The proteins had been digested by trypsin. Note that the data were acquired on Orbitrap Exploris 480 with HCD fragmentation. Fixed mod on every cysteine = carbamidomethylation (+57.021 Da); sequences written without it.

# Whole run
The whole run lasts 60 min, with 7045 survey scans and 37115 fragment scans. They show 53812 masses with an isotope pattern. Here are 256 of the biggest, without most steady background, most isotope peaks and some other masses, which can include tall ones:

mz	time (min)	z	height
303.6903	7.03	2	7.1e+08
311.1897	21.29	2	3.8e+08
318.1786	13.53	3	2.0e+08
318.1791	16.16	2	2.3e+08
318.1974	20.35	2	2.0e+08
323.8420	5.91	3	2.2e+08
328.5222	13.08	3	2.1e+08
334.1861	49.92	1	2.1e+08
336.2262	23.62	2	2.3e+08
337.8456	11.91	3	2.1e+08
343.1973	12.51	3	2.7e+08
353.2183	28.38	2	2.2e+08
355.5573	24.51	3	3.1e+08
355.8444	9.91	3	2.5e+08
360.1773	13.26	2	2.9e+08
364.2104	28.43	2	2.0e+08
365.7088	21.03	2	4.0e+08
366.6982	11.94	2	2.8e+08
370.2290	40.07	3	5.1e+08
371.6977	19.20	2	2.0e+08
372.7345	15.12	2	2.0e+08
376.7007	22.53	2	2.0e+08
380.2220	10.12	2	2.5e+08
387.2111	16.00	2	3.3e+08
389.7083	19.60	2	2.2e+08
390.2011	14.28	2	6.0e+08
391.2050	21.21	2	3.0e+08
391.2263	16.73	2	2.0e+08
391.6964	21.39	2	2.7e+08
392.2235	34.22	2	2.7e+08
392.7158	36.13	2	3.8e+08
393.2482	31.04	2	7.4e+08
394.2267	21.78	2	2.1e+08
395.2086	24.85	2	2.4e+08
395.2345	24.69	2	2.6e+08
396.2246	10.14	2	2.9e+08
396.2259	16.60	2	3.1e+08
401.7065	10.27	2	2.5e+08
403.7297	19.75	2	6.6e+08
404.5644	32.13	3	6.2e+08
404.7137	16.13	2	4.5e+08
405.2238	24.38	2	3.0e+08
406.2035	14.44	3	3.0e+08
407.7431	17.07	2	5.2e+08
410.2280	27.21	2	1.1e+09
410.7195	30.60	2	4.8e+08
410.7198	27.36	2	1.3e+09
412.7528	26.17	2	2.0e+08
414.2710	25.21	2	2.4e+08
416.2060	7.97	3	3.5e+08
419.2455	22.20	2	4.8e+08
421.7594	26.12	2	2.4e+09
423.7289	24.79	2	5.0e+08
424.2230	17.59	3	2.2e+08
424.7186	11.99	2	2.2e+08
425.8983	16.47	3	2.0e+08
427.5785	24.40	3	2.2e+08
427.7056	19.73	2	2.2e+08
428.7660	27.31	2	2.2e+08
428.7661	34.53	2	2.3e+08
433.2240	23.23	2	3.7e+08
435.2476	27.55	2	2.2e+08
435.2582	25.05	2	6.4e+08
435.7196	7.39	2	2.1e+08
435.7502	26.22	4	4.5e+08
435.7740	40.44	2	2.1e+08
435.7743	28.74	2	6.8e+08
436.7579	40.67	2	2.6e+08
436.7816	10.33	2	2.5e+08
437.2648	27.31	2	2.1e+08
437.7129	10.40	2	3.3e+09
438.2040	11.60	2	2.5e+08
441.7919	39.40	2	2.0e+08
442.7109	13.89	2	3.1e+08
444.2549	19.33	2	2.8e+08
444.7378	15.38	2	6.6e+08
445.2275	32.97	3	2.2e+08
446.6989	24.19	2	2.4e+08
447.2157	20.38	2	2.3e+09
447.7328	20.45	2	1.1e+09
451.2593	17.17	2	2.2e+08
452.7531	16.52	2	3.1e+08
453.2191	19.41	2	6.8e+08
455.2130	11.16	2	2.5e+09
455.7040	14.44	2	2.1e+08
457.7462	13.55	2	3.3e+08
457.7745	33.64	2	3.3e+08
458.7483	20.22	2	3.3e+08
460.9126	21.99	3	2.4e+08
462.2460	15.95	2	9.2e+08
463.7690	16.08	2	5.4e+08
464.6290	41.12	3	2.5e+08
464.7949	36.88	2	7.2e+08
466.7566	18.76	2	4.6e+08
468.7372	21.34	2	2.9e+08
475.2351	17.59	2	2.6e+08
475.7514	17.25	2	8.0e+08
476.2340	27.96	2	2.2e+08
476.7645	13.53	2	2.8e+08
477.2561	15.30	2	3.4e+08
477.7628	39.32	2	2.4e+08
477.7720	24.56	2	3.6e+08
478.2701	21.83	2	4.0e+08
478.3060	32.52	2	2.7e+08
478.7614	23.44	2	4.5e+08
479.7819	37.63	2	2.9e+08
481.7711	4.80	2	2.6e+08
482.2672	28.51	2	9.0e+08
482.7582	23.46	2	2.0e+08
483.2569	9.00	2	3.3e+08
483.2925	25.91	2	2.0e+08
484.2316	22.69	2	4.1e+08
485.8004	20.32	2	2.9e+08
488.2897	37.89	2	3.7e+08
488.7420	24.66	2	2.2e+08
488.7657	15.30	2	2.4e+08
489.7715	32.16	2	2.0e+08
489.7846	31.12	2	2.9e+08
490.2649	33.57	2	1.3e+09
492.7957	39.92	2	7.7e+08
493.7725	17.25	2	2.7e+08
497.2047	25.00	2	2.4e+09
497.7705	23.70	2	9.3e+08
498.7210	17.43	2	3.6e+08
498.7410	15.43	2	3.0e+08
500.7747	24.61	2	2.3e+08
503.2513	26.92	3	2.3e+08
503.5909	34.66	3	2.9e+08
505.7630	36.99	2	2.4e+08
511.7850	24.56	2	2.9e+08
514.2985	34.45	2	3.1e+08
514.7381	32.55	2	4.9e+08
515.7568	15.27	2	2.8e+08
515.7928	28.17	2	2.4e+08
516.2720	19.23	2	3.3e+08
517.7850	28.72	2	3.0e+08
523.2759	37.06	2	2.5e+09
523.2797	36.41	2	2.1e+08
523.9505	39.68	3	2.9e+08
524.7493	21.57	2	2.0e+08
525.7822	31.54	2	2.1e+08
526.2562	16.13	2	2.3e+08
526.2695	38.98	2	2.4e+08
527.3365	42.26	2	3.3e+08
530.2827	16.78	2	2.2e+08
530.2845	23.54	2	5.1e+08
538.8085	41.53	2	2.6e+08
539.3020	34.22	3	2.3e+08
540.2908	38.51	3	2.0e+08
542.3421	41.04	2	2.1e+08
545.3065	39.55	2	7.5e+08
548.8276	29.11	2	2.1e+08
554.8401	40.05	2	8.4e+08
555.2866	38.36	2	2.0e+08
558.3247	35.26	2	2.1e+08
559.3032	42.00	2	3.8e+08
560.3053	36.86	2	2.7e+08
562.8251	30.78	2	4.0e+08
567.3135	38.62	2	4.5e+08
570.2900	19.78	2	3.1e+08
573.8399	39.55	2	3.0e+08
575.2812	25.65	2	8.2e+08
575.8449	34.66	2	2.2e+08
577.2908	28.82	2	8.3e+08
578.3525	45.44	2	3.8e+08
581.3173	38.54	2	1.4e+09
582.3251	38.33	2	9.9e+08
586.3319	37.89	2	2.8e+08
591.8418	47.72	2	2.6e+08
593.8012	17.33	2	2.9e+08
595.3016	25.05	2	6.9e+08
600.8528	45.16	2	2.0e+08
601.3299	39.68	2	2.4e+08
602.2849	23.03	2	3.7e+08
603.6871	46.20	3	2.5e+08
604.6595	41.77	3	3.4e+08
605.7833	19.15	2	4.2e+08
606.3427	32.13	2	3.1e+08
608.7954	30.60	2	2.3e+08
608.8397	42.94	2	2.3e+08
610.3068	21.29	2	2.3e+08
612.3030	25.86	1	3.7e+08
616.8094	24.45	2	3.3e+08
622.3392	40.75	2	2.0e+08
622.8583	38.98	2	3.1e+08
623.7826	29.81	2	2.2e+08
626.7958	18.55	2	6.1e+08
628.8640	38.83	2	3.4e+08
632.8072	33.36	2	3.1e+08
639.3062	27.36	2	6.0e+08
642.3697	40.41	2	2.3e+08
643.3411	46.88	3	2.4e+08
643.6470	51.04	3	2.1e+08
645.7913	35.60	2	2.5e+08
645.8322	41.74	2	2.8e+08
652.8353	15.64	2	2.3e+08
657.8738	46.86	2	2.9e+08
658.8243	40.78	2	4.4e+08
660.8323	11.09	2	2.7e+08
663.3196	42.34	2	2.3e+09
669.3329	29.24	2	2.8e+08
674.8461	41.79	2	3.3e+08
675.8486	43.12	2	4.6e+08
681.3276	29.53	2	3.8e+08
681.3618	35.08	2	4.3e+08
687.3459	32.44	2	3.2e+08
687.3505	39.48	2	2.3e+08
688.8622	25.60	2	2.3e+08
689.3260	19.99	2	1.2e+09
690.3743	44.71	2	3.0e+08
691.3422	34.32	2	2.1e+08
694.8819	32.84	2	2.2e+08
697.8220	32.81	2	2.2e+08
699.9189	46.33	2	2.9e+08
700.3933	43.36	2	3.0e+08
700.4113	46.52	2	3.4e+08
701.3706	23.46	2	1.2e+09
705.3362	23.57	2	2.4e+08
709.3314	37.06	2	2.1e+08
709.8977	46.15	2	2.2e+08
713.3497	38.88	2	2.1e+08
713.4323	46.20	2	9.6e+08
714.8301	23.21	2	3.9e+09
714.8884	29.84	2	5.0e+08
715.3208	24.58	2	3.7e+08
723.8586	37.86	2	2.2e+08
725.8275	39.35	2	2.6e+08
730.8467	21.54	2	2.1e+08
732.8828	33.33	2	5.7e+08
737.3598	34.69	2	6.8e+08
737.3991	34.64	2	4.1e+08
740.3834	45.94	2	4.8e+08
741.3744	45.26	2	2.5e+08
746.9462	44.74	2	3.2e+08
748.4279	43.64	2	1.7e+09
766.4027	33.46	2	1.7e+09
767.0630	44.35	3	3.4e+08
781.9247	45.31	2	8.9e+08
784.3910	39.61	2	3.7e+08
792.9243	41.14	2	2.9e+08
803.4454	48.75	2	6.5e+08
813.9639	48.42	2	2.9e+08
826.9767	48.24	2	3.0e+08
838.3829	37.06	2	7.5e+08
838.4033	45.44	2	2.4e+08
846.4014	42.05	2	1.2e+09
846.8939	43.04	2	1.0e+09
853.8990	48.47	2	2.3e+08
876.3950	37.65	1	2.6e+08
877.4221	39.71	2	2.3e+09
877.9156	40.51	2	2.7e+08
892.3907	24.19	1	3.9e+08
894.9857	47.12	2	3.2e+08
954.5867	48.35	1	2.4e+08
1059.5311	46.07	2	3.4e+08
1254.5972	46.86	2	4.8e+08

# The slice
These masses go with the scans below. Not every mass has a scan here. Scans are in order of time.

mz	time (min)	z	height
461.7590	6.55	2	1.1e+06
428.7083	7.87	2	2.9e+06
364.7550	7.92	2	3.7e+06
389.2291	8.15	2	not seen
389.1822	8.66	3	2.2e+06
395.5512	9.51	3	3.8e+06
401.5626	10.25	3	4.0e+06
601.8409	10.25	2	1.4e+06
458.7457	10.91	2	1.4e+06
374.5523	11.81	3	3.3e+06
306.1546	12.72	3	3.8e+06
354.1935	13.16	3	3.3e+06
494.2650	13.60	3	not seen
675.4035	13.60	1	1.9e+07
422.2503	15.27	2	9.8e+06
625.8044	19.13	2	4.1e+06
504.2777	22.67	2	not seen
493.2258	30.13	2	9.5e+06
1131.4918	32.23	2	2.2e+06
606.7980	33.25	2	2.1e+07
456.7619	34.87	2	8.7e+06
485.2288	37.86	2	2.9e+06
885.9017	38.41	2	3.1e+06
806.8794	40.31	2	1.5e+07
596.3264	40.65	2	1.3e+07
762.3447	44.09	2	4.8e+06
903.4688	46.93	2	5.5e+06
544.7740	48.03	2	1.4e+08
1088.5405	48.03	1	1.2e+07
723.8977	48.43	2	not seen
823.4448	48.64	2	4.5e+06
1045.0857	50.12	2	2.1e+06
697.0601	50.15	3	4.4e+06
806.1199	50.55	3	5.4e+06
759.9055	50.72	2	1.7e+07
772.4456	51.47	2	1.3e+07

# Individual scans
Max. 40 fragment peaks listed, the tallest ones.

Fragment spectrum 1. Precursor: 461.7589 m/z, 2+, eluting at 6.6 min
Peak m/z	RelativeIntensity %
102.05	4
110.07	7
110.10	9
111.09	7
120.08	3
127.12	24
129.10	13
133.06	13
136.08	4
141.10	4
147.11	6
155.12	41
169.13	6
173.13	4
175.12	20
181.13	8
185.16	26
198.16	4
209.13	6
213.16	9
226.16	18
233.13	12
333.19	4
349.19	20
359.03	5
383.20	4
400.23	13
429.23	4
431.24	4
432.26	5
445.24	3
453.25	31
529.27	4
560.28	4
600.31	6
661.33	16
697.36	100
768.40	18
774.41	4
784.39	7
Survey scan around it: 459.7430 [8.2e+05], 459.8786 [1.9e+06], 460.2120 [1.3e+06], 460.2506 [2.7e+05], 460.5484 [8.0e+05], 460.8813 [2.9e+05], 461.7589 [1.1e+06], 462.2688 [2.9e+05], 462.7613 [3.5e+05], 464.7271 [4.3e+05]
Peak assignments:
y1 +R 175.12
y3 +PQ 400.23
y4 +E 529.27
y5 +A 600.31
y6 +P 697.36
y6 2+ 349.19
y7 +A 768.40
b1 +[Delta:H(2)C(2)]-K 155.12
b2 +A 226.16
y3-NH3 383.20
b2-NH3 209.13
a1 127.12
a2 198.16
p-NH3 2+ 453.25
Imm-E 102.05
Sequence: [Delta:H(2)C(2)]-KAPAEPQR [good, 90%]

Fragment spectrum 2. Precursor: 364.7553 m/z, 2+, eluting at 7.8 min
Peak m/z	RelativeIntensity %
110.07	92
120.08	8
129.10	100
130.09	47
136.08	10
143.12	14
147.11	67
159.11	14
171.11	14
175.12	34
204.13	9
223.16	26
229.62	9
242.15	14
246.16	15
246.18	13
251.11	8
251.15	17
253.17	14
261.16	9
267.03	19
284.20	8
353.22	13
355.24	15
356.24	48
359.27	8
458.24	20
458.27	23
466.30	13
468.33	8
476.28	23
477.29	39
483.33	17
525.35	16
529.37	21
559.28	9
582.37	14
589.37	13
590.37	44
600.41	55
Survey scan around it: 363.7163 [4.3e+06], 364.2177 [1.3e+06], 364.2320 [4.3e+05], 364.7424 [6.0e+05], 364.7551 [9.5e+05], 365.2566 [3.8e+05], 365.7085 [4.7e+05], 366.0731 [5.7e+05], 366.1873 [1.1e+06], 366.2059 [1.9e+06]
Peak assignments:
y1 +K 147.11
y2 +V 246.18
y3 +L 359.27
y5 +AV 529.37
y6 +A 600.41
b5 483.33
y1-H2O 129.10
y1-NH3 130.09
b3-H2O 253.17
b4-NH3 353.22
b5-NH3 466.30
p-NH3 2+ 356.24
internal AAV 242.15
internal AVL 284.20
internal AAVL 355.24
Sequence: KAAVLVK [firm, 99%]

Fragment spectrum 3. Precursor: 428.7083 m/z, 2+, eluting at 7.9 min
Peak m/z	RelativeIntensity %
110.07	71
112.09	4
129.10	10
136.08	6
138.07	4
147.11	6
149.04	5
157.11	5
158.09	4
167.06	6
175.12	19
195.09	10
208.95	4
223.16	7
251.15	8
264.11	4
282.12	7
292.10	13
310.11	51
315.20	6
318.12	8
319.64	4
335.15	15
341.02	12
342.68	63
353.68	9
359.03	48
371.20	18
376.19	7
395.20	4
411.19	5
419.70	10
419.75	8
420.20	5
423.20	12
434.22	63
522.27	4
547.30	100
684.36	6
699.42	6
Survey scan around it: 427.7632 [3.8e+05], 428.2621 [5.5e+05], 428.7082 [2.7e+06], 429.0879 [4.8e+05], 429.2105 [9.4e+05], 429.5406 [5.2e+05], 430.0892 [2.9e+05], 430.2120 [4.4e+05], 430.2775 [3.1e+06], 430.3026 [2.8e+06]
Peak assignments:
y1 +R 175.12
y2 +C 335.15
y3 +V 434.22
y4 +L 547.30
y5 +H 684.36
y5 2+ 342.68
y6 2+ +G 371.20
b3 +DGH 310.11
b4 +L 423.20
b5 +V 522.27
y1-H2O 157.11
y1-NH3 158.09
y2-NH3 318.12
b3-H2O 292.10
a3 282.12
a4 395.20
p-H2O 2+ 419.70
p-NH3 2+ 420.20
internal GH 195.09
internal HL-CO 223.16
internal HL 251.15
Imm-H 110.07
Imm-R-NH3 112.09
Sequence: DGHLVCR [firm, 98%]

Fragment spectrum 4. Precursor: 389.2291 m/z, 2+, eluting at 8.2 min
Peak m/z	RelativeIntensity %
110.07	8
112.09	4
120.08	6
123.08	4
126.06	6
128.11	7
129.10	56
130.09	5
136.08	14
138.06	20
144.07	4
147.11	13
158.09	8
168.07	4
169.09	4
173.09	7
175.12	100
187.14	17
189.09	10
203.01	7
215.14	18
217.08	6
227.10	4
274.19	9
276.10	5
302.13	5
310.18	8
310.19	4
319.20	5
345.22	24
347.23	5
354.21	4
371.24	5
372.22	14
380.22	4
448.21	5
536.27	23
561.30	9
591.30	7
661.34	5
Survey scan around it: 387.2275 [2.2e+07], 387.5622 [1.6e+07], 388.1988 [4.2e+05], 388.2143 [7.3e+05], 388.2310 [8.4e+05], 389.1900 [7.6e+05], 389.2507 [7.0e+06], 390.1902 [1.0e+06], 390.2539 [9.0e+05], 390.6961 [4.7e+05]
Peak assignments: nothing assigned
Sequence: unassigned

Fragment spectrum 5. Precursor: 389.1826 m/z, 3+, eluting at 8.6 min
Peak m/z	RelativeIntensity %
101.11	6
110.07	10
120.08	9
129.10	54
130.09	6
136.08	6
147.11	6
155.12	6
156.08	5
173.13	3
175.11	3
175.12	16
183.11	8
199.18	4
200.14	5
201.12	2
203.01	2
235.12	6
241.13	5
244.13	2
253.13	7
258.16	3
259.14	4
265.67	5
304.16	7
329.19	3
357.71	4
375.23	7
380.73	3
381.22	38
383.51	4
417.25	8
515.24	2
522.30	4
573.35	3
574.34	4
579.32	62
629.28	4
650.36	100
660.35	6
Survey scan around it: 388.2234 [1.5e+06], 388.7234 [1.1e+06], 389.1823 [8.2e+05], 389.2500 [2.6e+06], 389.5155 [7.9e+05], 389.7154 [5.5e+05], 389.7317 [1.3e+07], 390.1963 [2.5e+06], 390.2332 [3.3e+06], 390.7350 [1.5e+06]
Peak assignments:
y1 +H 156.08
y2 +P 253.13
b2 +TR 258.16
b4 +PC 515.24
b5 +N 629.28
y2-H2O 235.12
b2-NH3 241.13
p-NH3 3+ 383.51
Imm-H 110.07
Imm-F 120.08
Sequence: TRPCNFHPH [good, 85%] or something unlisted [speculative, 15%]

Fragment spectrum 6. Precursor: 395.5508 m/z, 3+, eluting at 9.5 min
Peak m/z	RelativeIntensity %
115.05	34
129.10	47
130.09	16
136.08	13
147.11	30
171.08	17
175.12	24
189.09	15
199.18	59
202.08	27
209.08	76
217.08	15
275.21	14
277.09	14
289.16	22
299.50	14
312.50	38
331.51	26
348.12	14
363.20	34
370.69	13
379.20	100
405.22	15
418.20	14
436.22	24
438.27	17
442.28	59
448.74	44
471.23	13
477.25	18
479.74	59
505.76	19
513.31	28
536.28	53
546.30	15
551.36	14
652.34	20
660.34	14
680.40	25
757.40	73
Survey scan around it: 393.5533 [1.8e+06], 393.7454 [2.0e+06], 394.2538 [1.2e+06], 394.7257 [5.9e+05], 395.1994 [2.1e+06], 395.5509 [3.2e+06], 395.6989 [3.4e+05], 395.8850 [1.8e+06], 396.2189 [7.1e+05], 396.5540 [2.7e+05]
Peak assignments:
y1 +R 175.12
y2 +N 289.16
y3 +E 418.20
y4 +K 546.30
y5 +N 660.34
y6 +P 757.40
y6 2+ 379.20
y7 2+ +N 436.22
y8 2+ +S 479.74
y9 2+ +L 536.28
y6-NH3 2+ 370.69
y8-NH3 2+ 471.23
a2 199.18
internal SN 202.08
Sequence: LLSNPNKENR [firm, 99%]

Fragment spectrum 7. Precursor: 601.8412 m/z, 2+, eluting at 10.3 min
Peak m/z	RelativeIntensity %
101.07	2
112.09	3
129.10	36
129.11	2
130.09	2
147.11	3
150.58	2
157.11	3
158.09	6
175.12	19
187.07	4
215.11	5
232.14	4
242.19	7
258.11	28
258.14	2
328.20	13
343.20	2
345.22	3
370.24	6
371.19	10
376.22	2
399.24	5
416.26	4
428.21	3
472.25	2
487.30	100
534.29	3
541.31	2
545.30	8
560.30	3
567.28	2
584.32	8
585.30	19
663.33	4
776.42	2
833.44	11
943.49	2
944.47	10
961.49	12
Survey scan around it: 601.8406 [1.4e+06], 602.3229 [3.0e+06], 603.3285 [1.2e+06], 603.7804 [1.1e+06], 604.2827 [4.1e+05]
Peak assignments:
y1 +K 147.11
y3 +TQ 376.22
y5 +SA 534.29
y6 +E 663.33
y7 +I 776.42
y8 +G 833.44
y9 +Q 961.49
y10 2+ +K 545.30
b2 +LK 242.19
b3 +Q 370.24
y1-H2O 129.10
y1-NH3 130.09
y2-NH3 258.14
y9-H2O 943.49
y9-NH3 944.47
y9-H2O 2+ 472.25
internal QGIE 428.21
Imm-Q 101.07
Sequence: LKQGIESATQK [firm, 99%]

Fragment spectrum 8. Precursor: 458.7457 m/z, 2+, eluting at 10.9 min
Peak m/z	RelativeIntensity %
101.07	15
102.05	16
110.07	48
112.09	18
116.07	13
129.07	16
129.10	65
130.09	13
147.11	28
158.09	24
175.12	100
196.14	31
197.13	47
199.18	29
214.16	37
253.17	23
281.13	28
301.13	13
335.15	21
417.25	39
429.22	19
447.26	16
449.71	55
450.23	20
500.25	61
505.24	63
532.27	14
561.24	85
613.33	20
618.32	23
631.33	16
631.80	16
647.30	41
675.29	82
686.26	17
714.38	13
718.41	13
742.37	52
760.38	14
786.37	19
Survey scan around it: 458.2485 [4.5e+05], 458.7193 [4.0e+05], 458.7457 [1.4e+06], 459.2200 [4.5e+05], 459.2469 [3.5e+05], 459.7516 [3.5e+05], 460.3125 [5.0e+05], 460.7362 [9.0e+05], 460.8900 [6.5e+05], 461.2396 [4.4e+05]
Peak assignments: nothing assigned
Sequence: no peptide assigned

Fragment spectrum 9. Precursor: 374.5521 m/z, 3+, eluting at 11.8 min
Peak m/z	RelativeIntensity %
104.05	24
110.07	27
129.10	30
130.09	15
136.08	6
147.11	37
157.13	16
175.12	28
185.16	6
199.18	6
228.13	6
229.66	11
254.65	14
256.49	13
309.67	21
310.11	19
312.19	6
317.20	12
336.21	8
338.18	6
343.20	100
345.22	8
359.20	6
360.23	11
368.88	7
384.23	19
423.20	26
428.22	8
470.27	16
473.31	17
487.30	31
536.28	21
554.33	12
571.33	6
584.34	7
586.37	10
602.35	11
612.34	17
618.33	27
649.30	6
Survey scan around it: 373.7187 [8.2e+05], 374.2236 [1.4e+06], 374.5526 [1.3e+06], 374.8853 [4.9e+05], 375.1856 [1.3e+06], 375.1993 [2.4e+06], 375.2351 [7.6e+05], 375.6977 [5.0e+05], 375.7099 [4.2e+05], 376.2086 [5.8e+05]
Peak assignments: nothing assigned
Sequence: not identified

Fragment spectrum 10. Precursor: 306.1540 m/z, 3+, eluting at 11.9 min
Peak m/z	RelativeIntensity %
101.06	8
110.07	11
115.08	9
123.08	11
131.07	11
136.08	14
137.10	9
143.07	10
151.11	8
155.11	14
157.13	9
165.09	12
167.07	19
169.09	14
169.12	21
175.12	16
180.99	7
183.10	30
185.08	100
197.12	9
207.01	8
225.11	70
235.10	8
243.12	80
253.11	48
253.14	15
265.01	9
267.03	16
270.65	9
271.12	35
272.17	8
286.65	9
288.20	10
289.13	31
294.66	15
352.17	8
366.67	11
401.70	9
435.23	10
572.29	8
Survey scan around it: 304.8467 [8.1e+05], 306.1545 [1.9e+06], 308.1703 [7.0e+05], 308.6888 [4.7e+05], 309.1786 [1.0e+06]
Peak assignments:
y1 +R 175.12
y2 +P 272.17
y3 +Y 435.23
y4 +H 572.29
y4 2+ 286.65
y5 2+ +C 366.67
a2 157.13
Imm-H 110.07
Imm-Y 136.08
Sequence: ALCHYPR [good, 90%]

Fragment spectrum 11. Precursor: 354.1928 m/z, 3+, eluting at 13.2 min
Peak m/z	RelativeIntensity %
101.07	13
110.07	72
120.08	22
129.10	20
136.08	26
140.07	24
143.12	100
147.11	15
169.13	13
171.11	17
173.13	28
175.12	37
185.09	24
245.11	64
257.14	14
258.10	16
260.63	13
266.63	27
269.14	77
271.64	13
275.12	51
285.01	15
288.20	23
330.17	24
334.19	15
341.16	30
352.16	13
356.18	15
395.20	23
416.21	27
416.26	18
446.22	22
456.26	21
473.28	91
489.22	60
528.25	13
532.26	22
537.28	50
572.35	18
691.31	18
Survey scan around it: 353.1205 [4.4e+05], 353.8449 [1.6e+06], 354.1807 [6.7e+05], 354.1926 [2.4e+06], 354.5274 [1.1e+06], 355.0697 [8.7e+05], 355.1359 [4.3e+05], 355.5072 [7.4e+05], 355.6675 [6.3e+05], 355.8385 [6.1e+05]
Peak assignments:
y1 +R 175.12
y2 +I 288.20
y3 +Q 416.26
y4 +G 473.28
y5 +V 572.35
b2 +HH 275.12
b4 +VD 489.22
b4 2+ 245.11
y4-NH3 456.26
b3-H2O 356.18
internal HVD 352.16
Imm-Q 101.07
Imm-H 110.07
Sequence: HHVDVGQIR [firm, 99%]

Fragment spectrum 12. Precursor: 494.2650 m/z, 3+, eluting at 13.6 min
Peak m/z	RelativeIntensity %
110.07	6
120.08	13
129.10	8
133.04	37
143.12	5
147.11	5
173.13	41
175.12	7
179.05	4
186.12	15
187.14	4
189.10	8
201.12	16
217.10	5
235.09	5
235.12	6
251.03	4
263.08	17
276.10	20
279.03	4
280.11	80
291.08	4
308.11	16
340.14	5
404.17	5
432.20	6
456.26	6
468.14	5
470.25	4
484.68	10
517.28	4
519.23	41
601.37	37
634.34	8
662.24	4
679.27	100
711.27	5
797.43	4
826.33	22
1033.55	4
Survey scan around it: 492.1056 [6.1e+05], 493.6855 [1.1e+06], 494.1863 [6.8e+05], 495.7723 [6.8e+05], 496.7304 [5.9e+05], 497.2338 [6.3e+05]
Peak assignments:
y1 +R 175.12
y4 +SAH 470.25
y7 +EVV 797.43
y9 +HV 1033.55
y9 2+ 517.28
y11 2+ +PH 634.34
a2 186.12
Imm-H 110.07
Sequence: NVPHHVEVVSAHR [tentative, 55%] or something unlisted [tentative, 45%]

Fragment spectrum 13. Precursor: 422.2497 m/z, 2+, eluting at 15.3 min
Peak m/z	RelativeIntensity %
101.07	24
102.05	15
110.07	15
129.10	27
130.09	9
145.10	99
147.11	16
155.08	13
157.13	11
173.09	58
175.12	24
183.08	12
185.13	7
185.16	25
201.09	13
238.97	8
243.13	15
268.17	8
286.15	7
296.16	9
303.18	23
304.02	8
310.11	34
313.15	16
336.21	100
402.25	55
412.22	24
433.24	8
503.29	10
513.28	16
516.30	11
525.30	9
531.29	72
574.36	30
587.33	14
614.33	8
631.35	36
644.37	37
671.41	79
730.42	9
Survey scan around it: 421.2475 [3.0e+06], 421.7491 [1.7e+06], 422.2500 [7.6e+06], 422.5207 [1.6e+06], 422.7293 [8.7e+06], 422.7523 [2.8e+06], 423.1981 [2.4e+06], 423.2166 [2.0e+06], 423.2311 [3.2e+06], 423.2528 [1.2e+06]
Peak assignments:
y1 +K 147.11
y5 574.36
y6 +P 671.41
y6 2+ 336.21
b2 +TA 173.09
y1-H2O 129.10
y1-NH3 130.09
b2-H2O 155.08
a2 145.10
internal PSQ 313.15
internal PSQV 412.22
internal PSQVL 525.30
Imm-Q 101.07
Sequence: TAPSQVLK [good, 90%]

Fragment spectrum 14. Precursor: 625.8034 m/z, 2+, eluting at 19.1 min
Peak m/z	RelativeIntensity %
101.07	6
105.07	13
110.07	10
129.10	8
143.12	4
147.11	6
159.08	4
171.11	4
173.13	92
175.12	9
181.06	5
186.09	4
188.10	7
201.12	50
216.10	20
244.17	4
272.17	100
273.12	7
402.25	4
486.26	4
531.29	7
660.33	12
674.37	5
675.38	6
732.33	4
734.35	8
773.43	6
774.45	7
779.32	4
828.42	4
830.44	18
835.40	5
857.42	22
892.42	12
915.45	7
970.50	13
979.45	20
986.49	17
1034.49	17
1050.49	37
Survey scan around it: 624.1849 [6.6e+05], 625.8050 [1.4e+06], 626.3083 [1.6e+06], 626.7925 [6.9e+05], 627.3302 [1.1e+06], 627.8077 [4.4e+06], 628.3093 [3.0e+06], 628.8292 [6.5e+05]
Peak assignments:
y1 +R 175.12
y2 +P 272.17
y6 734.35
y7 +T 835.40
y8 +G 892.42
y10 +AS 1050.49
b2 +TV 201.12
y8-CH4SO 828.42
y9-CH4SO 915.45
y10-CH4SO 986.49
a2 173.13
a3 244.17
internal VA-CO 143.12
internal AS 159.08
internal VA 171.11
internal ASG 216.10
Sequence: TVASGTSM[Oxidation]LDPR [firm, 99%]

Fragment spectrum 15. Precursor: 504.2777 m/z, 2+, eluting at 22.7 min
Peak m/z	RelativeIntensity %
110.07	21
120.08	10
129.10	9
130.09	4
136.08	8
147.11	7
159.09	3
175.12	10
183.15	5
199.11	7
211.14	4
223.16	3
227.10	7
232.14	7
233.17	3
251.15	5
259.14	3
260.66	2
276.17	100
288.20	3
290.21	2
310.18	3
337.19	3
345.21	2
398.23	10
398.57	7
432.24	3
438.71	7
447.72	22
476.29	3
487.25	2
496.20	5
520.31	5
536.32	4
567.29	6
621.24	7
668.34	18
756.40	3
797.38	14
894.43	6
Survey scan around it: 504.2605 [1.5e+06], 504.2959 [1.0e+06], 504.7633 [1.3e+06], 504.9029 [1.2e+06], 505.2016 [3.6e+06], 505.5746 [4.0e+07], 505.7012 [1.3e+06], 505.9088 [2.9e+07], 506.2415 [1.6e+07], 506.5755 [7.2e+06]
Peak assignments:
y1 +R 175.12
y2 +G 232.14
y8 756.40
b2 +HL 251.15
a2 223.16
Imm-H 110.07
Sequence: HLDLPAGAGR at M+1 [speculative, 35%] or something unlisted [fair, 65%]

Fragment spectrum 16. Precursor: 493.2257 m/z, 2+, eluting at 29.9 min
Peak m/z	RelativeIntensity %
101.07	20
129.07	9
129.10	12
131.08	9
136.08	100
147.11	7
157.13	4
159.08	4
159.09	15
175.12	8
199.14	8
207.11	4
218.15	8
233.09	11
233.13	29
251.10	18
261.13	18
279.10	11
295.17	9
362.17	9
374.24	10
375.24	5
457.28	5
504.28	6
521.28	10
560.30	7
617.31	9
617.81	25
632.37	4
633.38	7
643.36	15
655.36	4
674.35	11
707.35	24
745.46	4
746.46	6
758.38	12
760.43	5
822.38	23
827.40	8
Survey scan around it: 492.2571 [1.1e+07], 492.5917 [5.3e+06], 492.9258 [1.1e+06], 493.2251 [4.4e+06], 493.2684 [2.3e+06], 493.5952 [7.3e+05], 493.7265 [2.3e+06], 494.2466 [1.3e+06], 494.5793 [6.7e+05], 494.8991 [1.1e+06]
Peak assignments:
y1 +K 147.11
y2 +A 218.15
y4 +GV 374.24
y5 +M[Oxidation] 521.28
y6 +W 707.35
y7 +D 822.38
b2 +YD 279.10
y1-H2O 129.10
y5-CH4SO 457.28
y6-CH4SO 643.36
y7-CH4SO 758.38
a2 251.10
Imm-Y 136.08
Imm-W 159.09
Sequence: YDWM[Oxidation]GVAK [firm, 99%]
Apparently also in the isolation window: GALDDEQLKESIR (3+), giving b2 129.07, y1 175.12, y3 375.24, y4 504.28, y5 632.37, y6 745.46

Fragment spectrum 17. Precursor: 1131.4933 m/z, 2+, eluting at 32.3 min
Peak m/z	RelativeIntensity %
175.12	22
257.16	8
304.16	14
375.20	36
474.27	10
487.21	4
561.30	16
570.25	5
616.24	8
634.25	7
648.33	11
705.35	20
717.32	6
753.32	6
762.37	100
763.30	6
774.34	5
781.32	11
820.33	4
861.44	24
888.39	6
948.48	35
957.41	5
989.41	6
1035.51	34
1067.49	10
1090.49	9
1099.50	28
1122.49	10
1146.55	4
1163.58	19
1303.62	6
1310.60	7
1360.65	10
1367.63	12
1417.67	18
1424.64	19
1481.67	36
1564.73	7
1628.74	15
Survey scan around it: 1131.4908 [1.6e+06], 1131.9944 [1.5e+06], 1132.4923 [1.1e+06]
Peak assignments:
y1 +R 175.12
y2 +E 304.16
y3 +A 375.20
y4 +V 474.27
y5 +S 561.30
y6 +S 648.33
y7 +G 705.35
y8 +G 762.37
y9 +V 861.44
y10 +S 948.48
y11 +S 1035.51
y12 +Q 1163.58
y13 +M[Oxidation] 1310.60
y14 +G 1367.63
y15 +G 1424.64
y16 +G 1481.67
y17 +F 1628.74
y18 2+ +M[Oxidation] 888.39
y20 2+ +SD 989.41
b6 487.21
b7 +M[Oxidation] 634.25
b8 +F 781.32
y14-CH4SO 1303.62
y15-CH4SO 1360.65
y16-CH4SO 1417.67
y17-CH4SO 1564.73
y20-CH4SO 2+ 957.41
b7-CH4SO 570.25
b7-H2O 616.24
b8-CH4SO 717.32
b9-CH4SO 774.34
b9-H2O 820.33
a8 753.32
p-CH4SO 2+ 1099.50
p-H2O 2+ 1122.49
Sequence: GGGLSDM[Oxidation]FGGGM[Oxidation]QSSVGGSSVAER [firm, 99%]

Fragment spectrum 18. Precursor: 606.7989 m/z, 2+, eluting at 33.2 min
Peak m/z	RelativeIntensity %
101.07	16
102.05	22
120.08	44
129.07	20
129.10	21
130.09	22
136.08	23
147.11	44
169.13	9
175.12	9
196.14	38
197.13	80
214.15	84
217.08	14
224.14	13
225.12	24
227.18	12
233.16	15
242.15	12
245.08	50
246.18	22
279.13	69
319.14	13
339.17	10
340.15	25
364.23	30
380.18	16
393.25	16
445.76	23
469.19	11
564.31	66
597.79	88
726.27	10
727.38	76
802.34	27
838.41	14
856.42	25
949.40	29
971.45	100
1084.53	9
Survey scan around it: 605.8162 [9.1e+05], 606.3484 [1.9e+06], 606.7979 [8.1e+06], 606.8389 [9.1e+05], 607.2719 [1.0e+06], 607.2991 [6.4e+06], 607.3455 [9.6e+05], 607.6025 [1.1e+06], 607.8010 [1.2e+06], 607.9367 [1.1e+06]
Peak assignments:
y1 +K 147.11
y2 +V 246.18
y3 +F 393.25
y5 +GN 564.31
y6 +Y 727.38
y7 +E 856.42
y8 +D 971.45
y9 +I 1084.53
b2 +QI 242.15
y1-H2O 129.10
y1-NH3 130.09
y7-H2O 838.41
b2-H2O 224.14
b2-NH3 225.12
b3-H2O 339.17
b3-NH3 340.15
b4-NH3 469.19
b7-H2O 802.34
b8-H2O 949.40
a1 101.07
a2 214.15
p-H2O 2+ 597.79
internal DE-CO 217.08
internal DE 245.08
internal GNF 319.14
Imm-E 102.05
Imm-F 120.08
Imm-Y 136.08
Sequence: QIDEYGNFVK [firm, 99%]

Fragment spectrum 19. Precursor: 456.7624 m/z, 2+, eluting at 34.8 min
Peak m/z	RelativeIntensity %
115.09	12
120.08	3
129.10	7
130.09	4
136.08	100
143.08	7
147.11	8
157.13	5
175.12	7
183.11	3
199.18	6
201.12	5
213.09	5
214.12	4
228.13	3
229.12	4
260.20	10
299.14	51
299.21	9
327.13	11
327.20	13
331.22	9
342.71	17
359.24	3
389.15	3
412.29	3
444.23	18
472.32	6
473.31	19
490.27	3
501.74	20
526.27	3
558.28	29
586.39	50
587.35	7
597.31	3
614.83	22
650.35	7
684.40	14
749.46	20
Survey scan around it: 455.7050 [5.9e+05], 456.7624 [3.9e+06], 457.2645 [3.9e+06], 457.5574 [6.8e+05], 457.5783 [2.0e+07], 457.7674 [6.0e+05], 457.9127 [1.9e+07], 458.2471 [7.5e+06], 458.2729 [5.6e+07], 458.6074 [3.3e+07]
Peak assignments:
y1 +R 175.12
y3 +LA 359.24
y4 +L 472.32
y5 +D 587.35
y6 +P 684.40
y6 2+ 342.71
b2 +LD 229.12
a2 201.12
Sequence: LDPDLLAR [good, 90%]

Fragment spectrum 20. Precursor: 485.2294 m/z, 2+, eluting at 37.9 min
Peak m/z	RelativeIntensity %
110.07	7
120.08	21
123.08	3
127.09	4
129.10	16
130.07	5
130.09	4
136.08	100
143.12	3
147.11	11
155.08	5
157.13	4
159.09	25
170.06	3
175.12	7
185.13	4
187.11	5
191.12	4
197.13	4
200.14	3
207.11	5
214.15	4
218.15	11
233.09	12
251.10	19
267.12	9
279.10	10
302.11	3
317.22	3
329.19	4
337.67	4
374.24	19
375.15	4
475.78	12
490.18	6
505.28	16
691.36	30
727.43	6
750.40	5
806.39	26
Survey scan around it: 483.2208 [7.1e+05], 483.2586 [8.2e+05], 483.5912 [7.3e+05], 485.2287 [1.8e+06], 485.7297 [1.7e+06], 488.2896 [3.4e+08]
Compared with scan 16, this peptide measures about 15.99 Da lighter. Recurring here: that scan's b2, y1, y2 and y4. Moved by the same mass: that scan's y5 to 505.28, y6 to 691.36, y7 to 806.39.
Peak assignments:
y1 +K 147.11
y2 +A 218.15
y3 +V 317.22
y4 +G 374.24
y5 +M 505.28
y6 +W 691.36
y7 +D 806.39
b2 +YD 279.10
y1-H2O 129.10
y1-NH3 130.09
y2-H2O 200.14
y6-NH3 2+ 337.67
a2 251.10
internal DW 302.11
internal WMG 375.15
internal DWMG 490.18
Imm-Y 136.08
Imm-W 159.09
Sequence: YDWMGVAK [firm, 99%]

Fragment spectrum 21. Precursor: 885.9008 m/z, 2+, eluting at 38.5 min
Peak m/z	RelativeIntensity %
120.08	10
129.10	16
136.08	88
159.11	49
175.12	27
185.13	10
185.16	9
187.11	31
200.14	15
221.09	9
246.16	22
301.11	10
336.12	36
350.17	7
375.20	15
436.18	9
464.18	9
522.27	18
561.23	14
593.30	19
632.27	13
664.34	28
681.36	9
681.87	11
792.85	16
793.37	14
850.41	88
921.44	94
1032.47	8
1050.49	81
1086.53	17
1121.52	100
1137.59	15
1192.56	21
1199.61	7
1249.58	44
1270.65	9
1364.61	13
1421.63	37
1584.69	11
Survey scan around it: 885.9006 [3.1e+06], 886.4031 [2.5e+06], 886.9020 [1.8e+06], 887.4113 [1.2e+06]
Peak assignments:
y1 +R 175.12
y2 +A 246.16
y3 +E 375.20
y4 +F 522.27
y5 +A 593.30
y6 +A 664.34
y8 +GE 850.41
y9 +A 921.44
y10 +E 1050.49
y11 +A 1121.52
y12 +A 1192.56
y13 +G 1249.58
y14 +D 1364.61
y15 +G 1421.63
y16 +Y 1584.69
y16 2+ 792.85
b2 +SV 187.11
b3 +Y 350.17
y10-H2O 1032.47
b6-H2O 561.23
b7-H2O 632.27
a2 159.11
internal YG 221.09
internal GDGA 301.11
internal YGD 336.12
Imm-F 120.08
Imm-Y 136.08
Sequence: SVYGDGAAEAGEAAFEAR [firm, 99%]

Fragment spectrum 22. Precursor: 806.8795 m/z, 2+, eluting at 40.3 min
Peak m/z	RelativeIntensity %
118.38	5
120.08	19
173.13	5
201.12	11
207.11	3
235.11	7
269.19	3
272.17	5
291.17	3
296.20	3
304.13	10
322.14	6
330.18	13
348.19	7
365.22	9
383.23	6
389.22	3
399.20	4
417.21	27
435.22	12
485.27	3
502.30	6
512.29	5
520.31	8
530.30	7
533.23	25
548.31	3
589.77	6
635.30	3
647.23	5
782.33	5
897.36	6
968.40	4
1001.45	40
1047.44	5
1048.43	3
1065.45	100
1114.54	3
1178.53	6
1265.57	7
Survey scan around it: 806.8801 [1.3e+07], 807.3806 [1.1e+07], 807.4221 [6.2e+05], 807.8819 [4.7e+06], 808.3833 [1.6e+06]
Peak assignments:
y3 +SGK 291.17
y6 +TDQ 635.30
y7 +M[Oxidation] 782.33
y8 +D 897.36
y9 +A 968.40
y10 +P 1065.45
y10 2+ 533.23
y11 +L 1178.53
y11 2+ 589.77
y12 +S 1265.57
b2 +LS 201.12
b3 +F 348.19
b4 +S 435.22
b5 +L 548.31
y10-CH4SO 1001.45
y10-H2O 1047.44
y10-NH3 1048.43
y11-CH4SO 1114.54
b3-H2O 330.18
b4-H2O 417.21
b5-H2O 530.30
a2 173.13
a5 520.31
internal SF-CO 207.11
internal SF 235.11
internal SFS-H2O 304.13
internal SFS 322.14
internal PADM[Oxidation]TD 647.23
Imm-F 120.08
Sequence: LSFSLPADM[Oxidation]TDQSGK [firm, 99%]

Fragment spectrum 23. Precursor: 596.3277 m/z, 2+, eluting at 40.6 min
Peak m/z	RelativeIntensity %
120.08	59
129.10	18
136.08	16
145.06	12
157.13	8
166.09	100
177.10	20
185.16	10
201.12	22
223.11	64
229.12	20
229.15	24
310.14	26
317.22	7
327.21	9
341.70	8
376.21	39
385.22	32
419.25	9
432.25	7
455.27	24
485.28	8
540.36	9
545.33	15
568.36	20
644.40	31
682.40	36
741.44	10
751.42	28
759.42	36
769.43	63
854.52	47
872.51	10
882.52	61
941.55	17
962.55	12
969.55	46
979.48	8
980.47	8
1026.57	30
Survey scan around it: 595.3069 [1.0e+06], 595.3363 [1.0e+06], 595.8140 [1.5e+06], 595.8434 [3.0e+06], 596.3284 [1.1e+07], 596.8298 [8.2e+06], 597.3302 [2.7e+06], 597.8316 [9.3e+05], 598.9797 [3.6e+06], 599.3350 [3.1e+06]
Peak assignments:
y1 +F 166.09
y2 +G 223.11
y3 +S 310.14
b3 +RAV 327.21
b4 +Q 455.27
b5 +L 568.36
b6 +N 682.40
b6 2+ 341.70
b7 +S 769.43
b7 2+ 385.22
b8 +L 882.52
b9 +S 969.55
b9 2+ 485.28
b10 +G 1026.57
b7-H2O 751.42
b7-H2O 2+ 376.21
a5 540.36
a7 741.44
a8 854.52
a9 941.55
internal SG 145.06
internal SL 201.12
Imm-F 120.08
Sequence: RAVQLNSLSGF [tentative, 50%] or RAVQINSLSGF [tentative, 50%]

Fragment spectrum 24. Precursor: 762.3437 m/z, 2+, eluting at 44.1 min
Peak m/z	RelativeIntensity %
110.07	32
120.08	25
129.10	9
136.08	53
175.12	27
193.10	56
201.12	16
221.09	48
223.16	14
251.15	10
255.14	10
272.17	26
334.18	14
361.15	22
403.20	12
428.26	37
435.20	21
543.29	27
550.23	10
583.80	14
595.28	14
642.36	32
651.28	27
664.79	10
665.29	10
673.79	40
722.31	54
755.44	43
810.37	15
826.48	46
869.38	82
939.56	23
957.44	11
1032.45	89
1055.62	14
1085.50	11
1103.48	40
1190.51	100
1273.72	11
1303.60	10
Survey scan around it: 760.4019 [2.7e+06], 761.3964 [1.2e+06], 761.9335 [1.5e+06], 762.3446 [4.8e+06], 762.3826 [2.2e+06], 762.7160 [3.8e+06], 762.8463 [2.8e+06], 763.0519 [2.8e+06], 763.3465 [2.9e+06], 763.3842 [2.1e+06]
Peak assignments:
y1 +R 175.12
y3 +ME 435.20
y4 +D 550.23
y5 +T 651.28
y6 +A 722.31
y7 +F 869.38
y8 +Y 1032.45
y9 +A 1103.48
y10 +S 1190.51
y11 +I 1303.60
b2 +GY 221.09
b3 +I 334.18
b4-H2O 403.20
a2 193.10
internal IS 201.12
Imm-F 120.08
Imm-Y 136.08
Sequence: GYISAYFATDMER [firm, 99%]

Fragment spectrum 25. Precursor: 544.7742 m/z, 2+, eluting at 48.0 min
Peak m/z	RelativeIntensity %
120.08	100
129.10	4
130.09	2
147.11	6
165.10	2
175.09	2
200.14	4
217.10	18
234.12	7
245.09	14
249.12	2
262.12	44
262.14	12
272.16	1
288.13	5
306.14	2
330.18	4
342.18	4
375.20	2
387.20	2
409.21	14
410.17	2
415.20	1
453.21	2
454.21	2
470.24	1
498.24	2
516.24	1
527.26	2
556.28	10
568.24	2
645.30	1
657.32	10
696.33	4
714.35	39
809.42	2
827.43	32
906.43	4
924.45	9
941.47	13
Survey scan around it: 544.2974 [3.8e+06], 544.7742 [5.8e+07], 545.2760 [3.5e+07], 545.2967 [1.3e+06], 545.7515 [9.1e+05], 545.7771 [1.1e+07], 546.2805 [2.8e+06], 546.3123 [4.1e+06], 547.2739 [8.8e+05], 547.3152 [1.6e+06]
Peak assignments:
y1 +K 147.11
y2 +D 262.14
y3 +F 409.21
y4 +F 556.28
y5 +T 657.32
y6 +G 714.35
y7 +L 827.43
y8 +N 941.47
b2 +FN 262.12
b3 +L 375.20
y1-H2O 129.10
y1-NH3 130.09
y6-H2O 696.33
y7-H2O 809.42
y8-NH3 924.45
b2-NH3 245.09
b4-NH3 415.20
b5-NH3 516.24
a2 234.12
internal TF 249.12
internal LGT 272.16
internal GTF-H2O 288.13
internal GTF 306.14
internal FFD 410.17
internal GTFF 453.21
Imm-F 120.08
Sequence: FNLGTFFDK [firm, 99%]

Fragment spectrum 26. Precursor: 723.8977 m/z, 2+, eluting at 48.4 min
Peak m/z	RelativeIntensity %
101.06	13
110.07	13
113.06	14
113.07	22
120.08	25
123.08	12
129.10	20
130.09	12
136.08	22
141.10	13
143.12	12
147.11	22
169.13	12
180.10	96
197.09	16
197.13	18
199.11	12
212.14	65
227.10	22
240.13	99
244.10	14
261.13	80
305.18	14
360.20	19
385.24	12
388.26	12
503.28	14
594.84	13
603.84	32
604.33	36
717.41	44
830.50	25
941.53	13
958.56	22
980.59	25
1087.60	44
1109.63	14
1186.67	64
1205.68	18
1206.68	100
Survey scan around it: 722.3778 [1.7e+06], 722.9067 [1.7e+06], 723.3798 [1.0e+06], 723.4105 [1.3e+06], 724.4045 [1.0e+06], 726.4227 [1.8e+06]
Peak assignments:
y1 +K 147.11
y3 +LQ 388.26
y4 +D 503.28
y5 +T 604.33
y6 +L 717.41
y7 +I 830.50
y8 +Q 958.56
y9 +E 1087.60
y10 +V 1186.67
b2 +LM[Oxidation] 261.13
b3 +V 360.20
y1-H2O 129.10
y1-NH3 130.09
y8-NH3 941.53
b2-CH4SO 197.13
Sequence: LM[Oxidation]VEQILTDLQK [firm, 99%]

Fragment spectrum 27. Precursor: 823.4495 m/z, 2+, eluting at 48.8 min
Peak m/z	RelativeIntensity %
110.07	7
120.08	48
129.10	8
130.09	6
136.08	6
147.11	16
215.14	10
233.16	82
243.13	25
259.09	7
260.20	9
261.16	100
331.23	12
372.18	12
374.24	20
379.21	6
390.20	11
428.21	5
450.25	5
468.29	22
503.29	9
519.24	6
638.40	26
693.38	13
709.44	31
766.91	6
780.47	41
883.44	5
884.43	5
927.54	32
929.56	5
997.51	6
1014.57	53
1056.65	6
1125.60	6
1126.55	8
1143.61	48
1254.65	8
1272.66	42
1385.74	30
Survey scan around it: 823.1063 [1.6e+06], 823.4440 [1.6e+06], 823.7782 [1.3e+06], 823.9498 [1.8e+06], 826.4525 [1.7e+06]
Peak assignments:
y1 +K 147.11
y2 +L 260.20
y3 +A 331.23
y4 +H 468.29
y6 +GL 638.40
y7 +A 709.44
y8 +A 780.47
y9 +F 927.54
y10 +S 1014.57
y11 +E 1143.61
y12 +E 1272.66
y13 +L 1385.74
y13 2+ 693.38
y14 2+ +F 766.91
b2 +LF 261.16
b3 +L 374.24
b4 +E 503.29
y1-H2O 129.10
y1-NH3 130.09
y11-H2O 1125.60
y12-H2O 1254.65
a2 233.16
internal LE-CO 215.14
internal LE 243.13
internal EE 259.09
internal LEE 372.18
internal AGLH 379.21
internal FLE 390.20
internal FLEE 519.24
Imm-H 110.07
Imm-F 120.08
Sequence: LFLEESFAAGLHALK [firm, 99%]

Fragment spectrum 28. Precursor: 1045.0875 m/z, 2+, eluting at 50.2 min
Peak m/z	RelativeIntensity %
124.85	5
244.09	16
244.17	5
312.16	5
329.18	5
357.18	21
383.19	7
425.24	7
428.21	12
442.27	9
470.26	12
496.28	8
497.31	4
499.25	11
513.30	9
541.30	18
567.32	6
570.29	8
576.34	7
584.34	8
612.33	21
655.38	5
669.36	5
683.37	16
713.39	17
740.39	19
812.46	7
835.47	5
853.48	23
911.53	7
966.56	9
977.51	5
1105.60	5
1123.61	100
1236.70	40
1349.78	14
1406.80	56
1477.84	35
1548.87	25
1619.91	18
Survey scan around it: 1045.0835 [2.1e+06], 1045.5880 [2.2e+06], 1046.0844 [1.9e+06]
Peak assignments:
y5 576.34
y6 +H 713.39
y7 +V 812.46
y8 +V 911.53
y10 +PD 1123.61
y11 +L 1236.70
y12 +L 1349.78
y13 +G 1406.80
y14 +A 1477.84
y15 +A 1548.87
y16 +A 1619.91
b3 +GGE 244.09
b4 +L 357.18
b5 +L 470.26
b6 +A 541.30
b7 +A 612.33
b8 +A 683.37
b9 +G 740.39
b10 +L 853.48
b11 +L 966.56
y10-H2O 1105.60
b10-H2O 835.47
a4 329.18
a5 442.27
a6 513.30
a7 584.34
a8 655.38
internal PDV 312.16
internal LPDV 425.24
Sequence: GGELLAAAGLLPDVVHTSLQK [firm, 99%]

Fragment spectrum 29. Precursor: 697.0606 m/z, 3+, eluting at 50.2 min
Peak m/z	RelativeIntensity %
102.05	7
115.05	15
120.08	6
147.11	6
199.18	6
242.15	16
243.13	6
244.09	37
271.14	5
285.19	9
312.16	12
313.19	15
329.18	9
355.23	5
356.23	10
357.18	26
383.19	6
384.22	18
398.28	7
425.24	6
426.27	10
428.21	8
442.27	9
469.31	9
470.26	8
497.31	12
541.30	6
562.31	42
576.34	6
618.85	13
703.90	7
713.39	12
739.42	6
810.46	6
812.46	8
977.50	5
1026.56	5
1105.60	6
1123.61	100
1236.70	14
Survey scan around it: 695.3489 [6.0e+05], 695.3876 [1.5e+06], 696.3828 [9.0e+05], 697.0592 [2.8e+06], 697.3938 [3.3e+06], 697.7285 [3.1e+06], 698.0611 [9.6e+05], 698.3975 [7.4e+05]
Same neutral mass as scan 28, in a different charge state and at about the same time. The peaks in common include that scan's b4, b5, b6, y5, y6, y7, y10 and y11.
Peak assignments:
y1 +K 147.11
y5 576.34
y6 +H 713.39
y7 +V 812.46
y9 +DV 1026.56
y10 +P 1123.61
y10 2+ 562.31
y11 +L 1236.70
y11 2+ 618.85
y13 2+ +GL 703.90
y14 2+ +A 739.42
y16 2+ +AA 810.46
b2 +GG 115.05
b3 +E 244.09
b4 +L 357.18
b5 +L 470.26
b6 +A 541.30
y10-H2O 1105.60
a4 329.18
a5 442.27
internal LQ 242.15
internal EL 243.13
internal AAAG 271.14
internal PDV 312.16
internal AAGL 313.19
internal AGLL 355.23
internal LPDV 425.24
Imm-E 102.05
Sequence: GGELLAAAGLLPDVVHTSLQK [firm, 99%]

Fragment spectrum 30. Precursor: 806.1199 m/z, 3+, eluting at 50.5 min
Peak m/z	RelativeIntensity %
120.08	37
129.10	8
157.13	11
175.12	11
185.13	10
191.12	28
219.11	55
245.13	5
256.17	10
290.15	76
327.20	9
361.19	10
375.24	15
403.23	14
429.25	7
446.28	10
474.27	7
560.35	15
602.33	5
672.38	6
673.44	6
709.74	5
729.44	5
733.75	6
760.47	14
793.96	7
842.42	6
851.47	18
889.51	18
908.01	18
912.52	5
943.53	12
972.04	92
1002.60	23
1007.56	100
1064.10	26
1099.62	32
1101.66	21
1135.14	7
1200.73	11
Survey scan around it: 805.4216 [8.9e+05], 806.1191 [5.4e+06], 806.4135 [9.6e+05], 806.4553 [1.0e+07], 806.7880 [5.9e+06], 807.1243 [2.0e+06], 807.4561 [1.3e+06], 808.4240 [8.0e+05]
Peak assignments:
y1 +R 175.12
y5 560.35
y6 +L 673.44
y7 +S 760.47
y8 +E 889.51
y9 +L 1002.60
y10 +V 1101.66
y11 +V 1200.73
y13 2+ +EK 729.44
y14 2+ +E 793.96
y15 2+ +D 851.47
y16 2+ +I 908.01
y17 2+ +A 943.53
y18 2+ +G 972.04
y19 2+ +A 1007.56
y20 2+ +L 1064.10
y20 3+ 709.74
y21 2+ +A 1099.62
y22 2+ +A 1135.14
b2 +FA 219.11
b3 +A 290.15
b4 +L 403.23
b5 +A 474.27
b7 +GA 602.33
a2 191.12
a4 375.24
a5 446.28
internal AL-CO 157.13
internal AL 185.13
internal AAL 256.17
internal AALA 327.20
Imm-F 120.08
Sequence: FAALAGAIDEEKVVLESLGSIKR [firm, 99%]

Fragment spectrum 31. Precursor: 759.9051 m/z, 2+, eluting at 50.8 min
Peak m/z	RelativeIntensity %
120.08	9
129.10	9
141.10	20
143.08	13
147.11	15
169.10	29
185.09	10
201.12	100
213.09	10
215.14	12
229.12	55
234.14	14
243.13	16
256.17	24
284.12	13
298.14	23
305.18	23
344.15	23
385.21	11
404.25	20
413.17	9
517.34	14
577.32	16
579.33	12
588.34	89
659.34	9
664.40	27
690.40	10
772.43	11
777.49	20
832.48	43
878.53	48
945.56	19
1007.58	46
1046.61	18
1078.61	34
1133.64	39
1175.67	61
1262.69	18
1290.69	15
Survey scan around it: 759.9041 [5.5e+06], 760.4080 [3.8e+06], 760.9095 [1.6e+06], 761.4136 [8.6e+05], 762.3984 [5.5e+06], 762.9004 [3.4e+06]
Peak assignments:
y1 +K 147.11
y2 +S 234.14
y3 +A 305.18
y4 +V 404.25
y5 +I 517.34
y6 +F 664.40
y7 +L 777.49
y8 +T 878.53
y9 +E 1007.58
y10 +A 1078.61
y11 +P 1175.67
y11 2+ 588.34
y12 +D 1290.69
b2 +DL 229.12
b3 +D 344.15
y1-H2O 129.10
y11-H2O 2+ 579.33
a2 201.12
internal PA-CO 141.10
internal PA 169.10
internal DP-CO 185.09
internal DP 213.09
internal TL 215.14
internal DPA 284.12
internal PAE 298.14
internal DPAE 413.17
internal PAETLF 659.34
Imm-F 120.08
Sequence: DLDPAETLFIVASK [firm, 99%]
Apparently also in the isolation window: AALESTLAAITESLK (2+), giving b2 143.08, b3 256.17, b4 385.21, y5 577.32, y6 690.40, y8 832.48, y9 945.56, y10 1046.61, y11 1133.64, y12 1262.69

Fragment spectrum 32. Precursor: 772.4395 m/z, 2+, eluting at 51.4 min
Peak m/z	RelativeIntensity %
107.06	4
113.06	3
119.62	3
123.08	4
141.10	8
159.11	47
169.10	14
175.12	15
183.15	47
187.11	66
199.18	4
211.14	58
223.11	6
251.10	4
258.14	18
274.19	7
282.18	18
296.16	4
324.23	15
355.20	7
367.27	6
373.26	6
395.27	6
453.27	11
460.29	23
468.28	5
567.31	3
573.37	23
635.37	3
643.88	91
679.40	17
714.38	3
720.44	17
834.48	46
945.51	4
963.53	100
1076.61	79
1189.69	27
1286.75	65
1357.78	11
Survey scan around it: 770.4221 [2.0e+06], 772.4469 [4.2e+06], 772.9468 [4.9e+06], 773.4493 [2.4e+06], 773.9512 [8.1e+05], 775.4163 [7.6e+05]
Peak assignments:
y1 +R 175.12
y2 +V 274.19
y3 +V 373.26
y4 +S 460.29
y5 +L 573.37
y6 +F 720.44
y7 +N 834.48
y8 +E 963.53
y9 +I 1076.61
y10 +L 1189.69
y11 +P 1286.75
y11 2+ 643.88
y12 +A 1357.78
y12 2+ 679.40
b2 +SV 187.11
b3 +A 258.14
b4 +P 355.20
b5 +L 468.28
y8-H2O 945.51
b2-H2O 169.10
a2 159.11
internal PL-CO 183.15
internal PL 211.14
internal APL 282.18
internal PLI 324.23
internal APLI 395.27
internal PLIE 453.27
internal PLIEN 567.31
internal PLIENF 714.38
Sequence: SVAPLIENFLSVVR [good, 90%]

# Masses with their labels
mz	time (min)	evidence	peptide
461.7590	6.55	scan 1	[Delta:H(2)C(2)]-KAPAEPQR
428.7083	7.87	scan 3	DGHLVCR
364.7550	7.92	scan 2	KAAVLVK
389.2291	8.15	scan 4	unknown
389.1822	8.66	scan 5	TRPCNFHPH
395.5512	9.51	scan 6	LLSNPNKENR
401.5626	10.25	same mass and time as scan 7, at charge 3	LKQGIESATQK
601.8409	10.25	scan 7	LKQGIESATQK
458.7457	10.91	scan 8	unknown
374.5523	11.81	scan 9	unknown
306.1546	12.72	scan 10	ALCHYPR
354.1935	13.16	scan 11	HHVDVGQIR
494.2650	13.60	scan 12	NVPHHVEVVSAHR (uncertain)
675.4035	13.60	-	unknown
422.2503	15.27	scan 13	TAPSQVLK
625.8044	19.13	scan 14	TVASGTSM[Oxidation]LDPR
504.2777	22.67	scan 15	HLDLPAGAGR at M+1 (only a guess)
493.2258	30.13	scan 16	YDWM[Oxidation]GVAK
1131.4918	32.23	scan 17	GGGLSDM[Oxidation]FGGGM[Oxidation]QSSVGGSSVAER
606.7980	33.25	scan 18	QIDEYGNFVK
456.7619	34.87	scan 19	LDPDLLAR
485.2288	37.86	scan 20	YDWMGVAK
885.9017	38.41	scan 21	SVYGDGAAEAGEAAFEAR
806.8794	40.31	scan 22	LSFSLPADM[Oxidation]TDQSGK
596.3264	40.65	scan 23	RAVQLNSLSGF (I or L uncertain)
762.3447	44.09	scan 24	GYISAYFATDMER
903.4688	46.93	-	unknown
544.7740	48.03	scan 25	FNLGTFFDK
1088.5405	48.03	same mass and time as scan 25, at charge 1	FNLGTFFDK
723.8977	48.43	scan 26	LM[Oxidation]VEQILTDLQK
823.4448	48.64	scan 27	LFLEESFAAGLHALK
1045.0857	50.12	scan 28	GGELLAAAGLLPDVVHTSLQK
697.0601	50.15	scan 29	GGELLAAAGLLPDVVHTSLQK
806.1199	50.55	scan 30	FAALAGAIDEEKVVLESLGSIKR
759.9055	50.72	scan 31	DLDPAETLFIVASK
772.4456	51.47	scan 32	SVAPLIENFLSVVR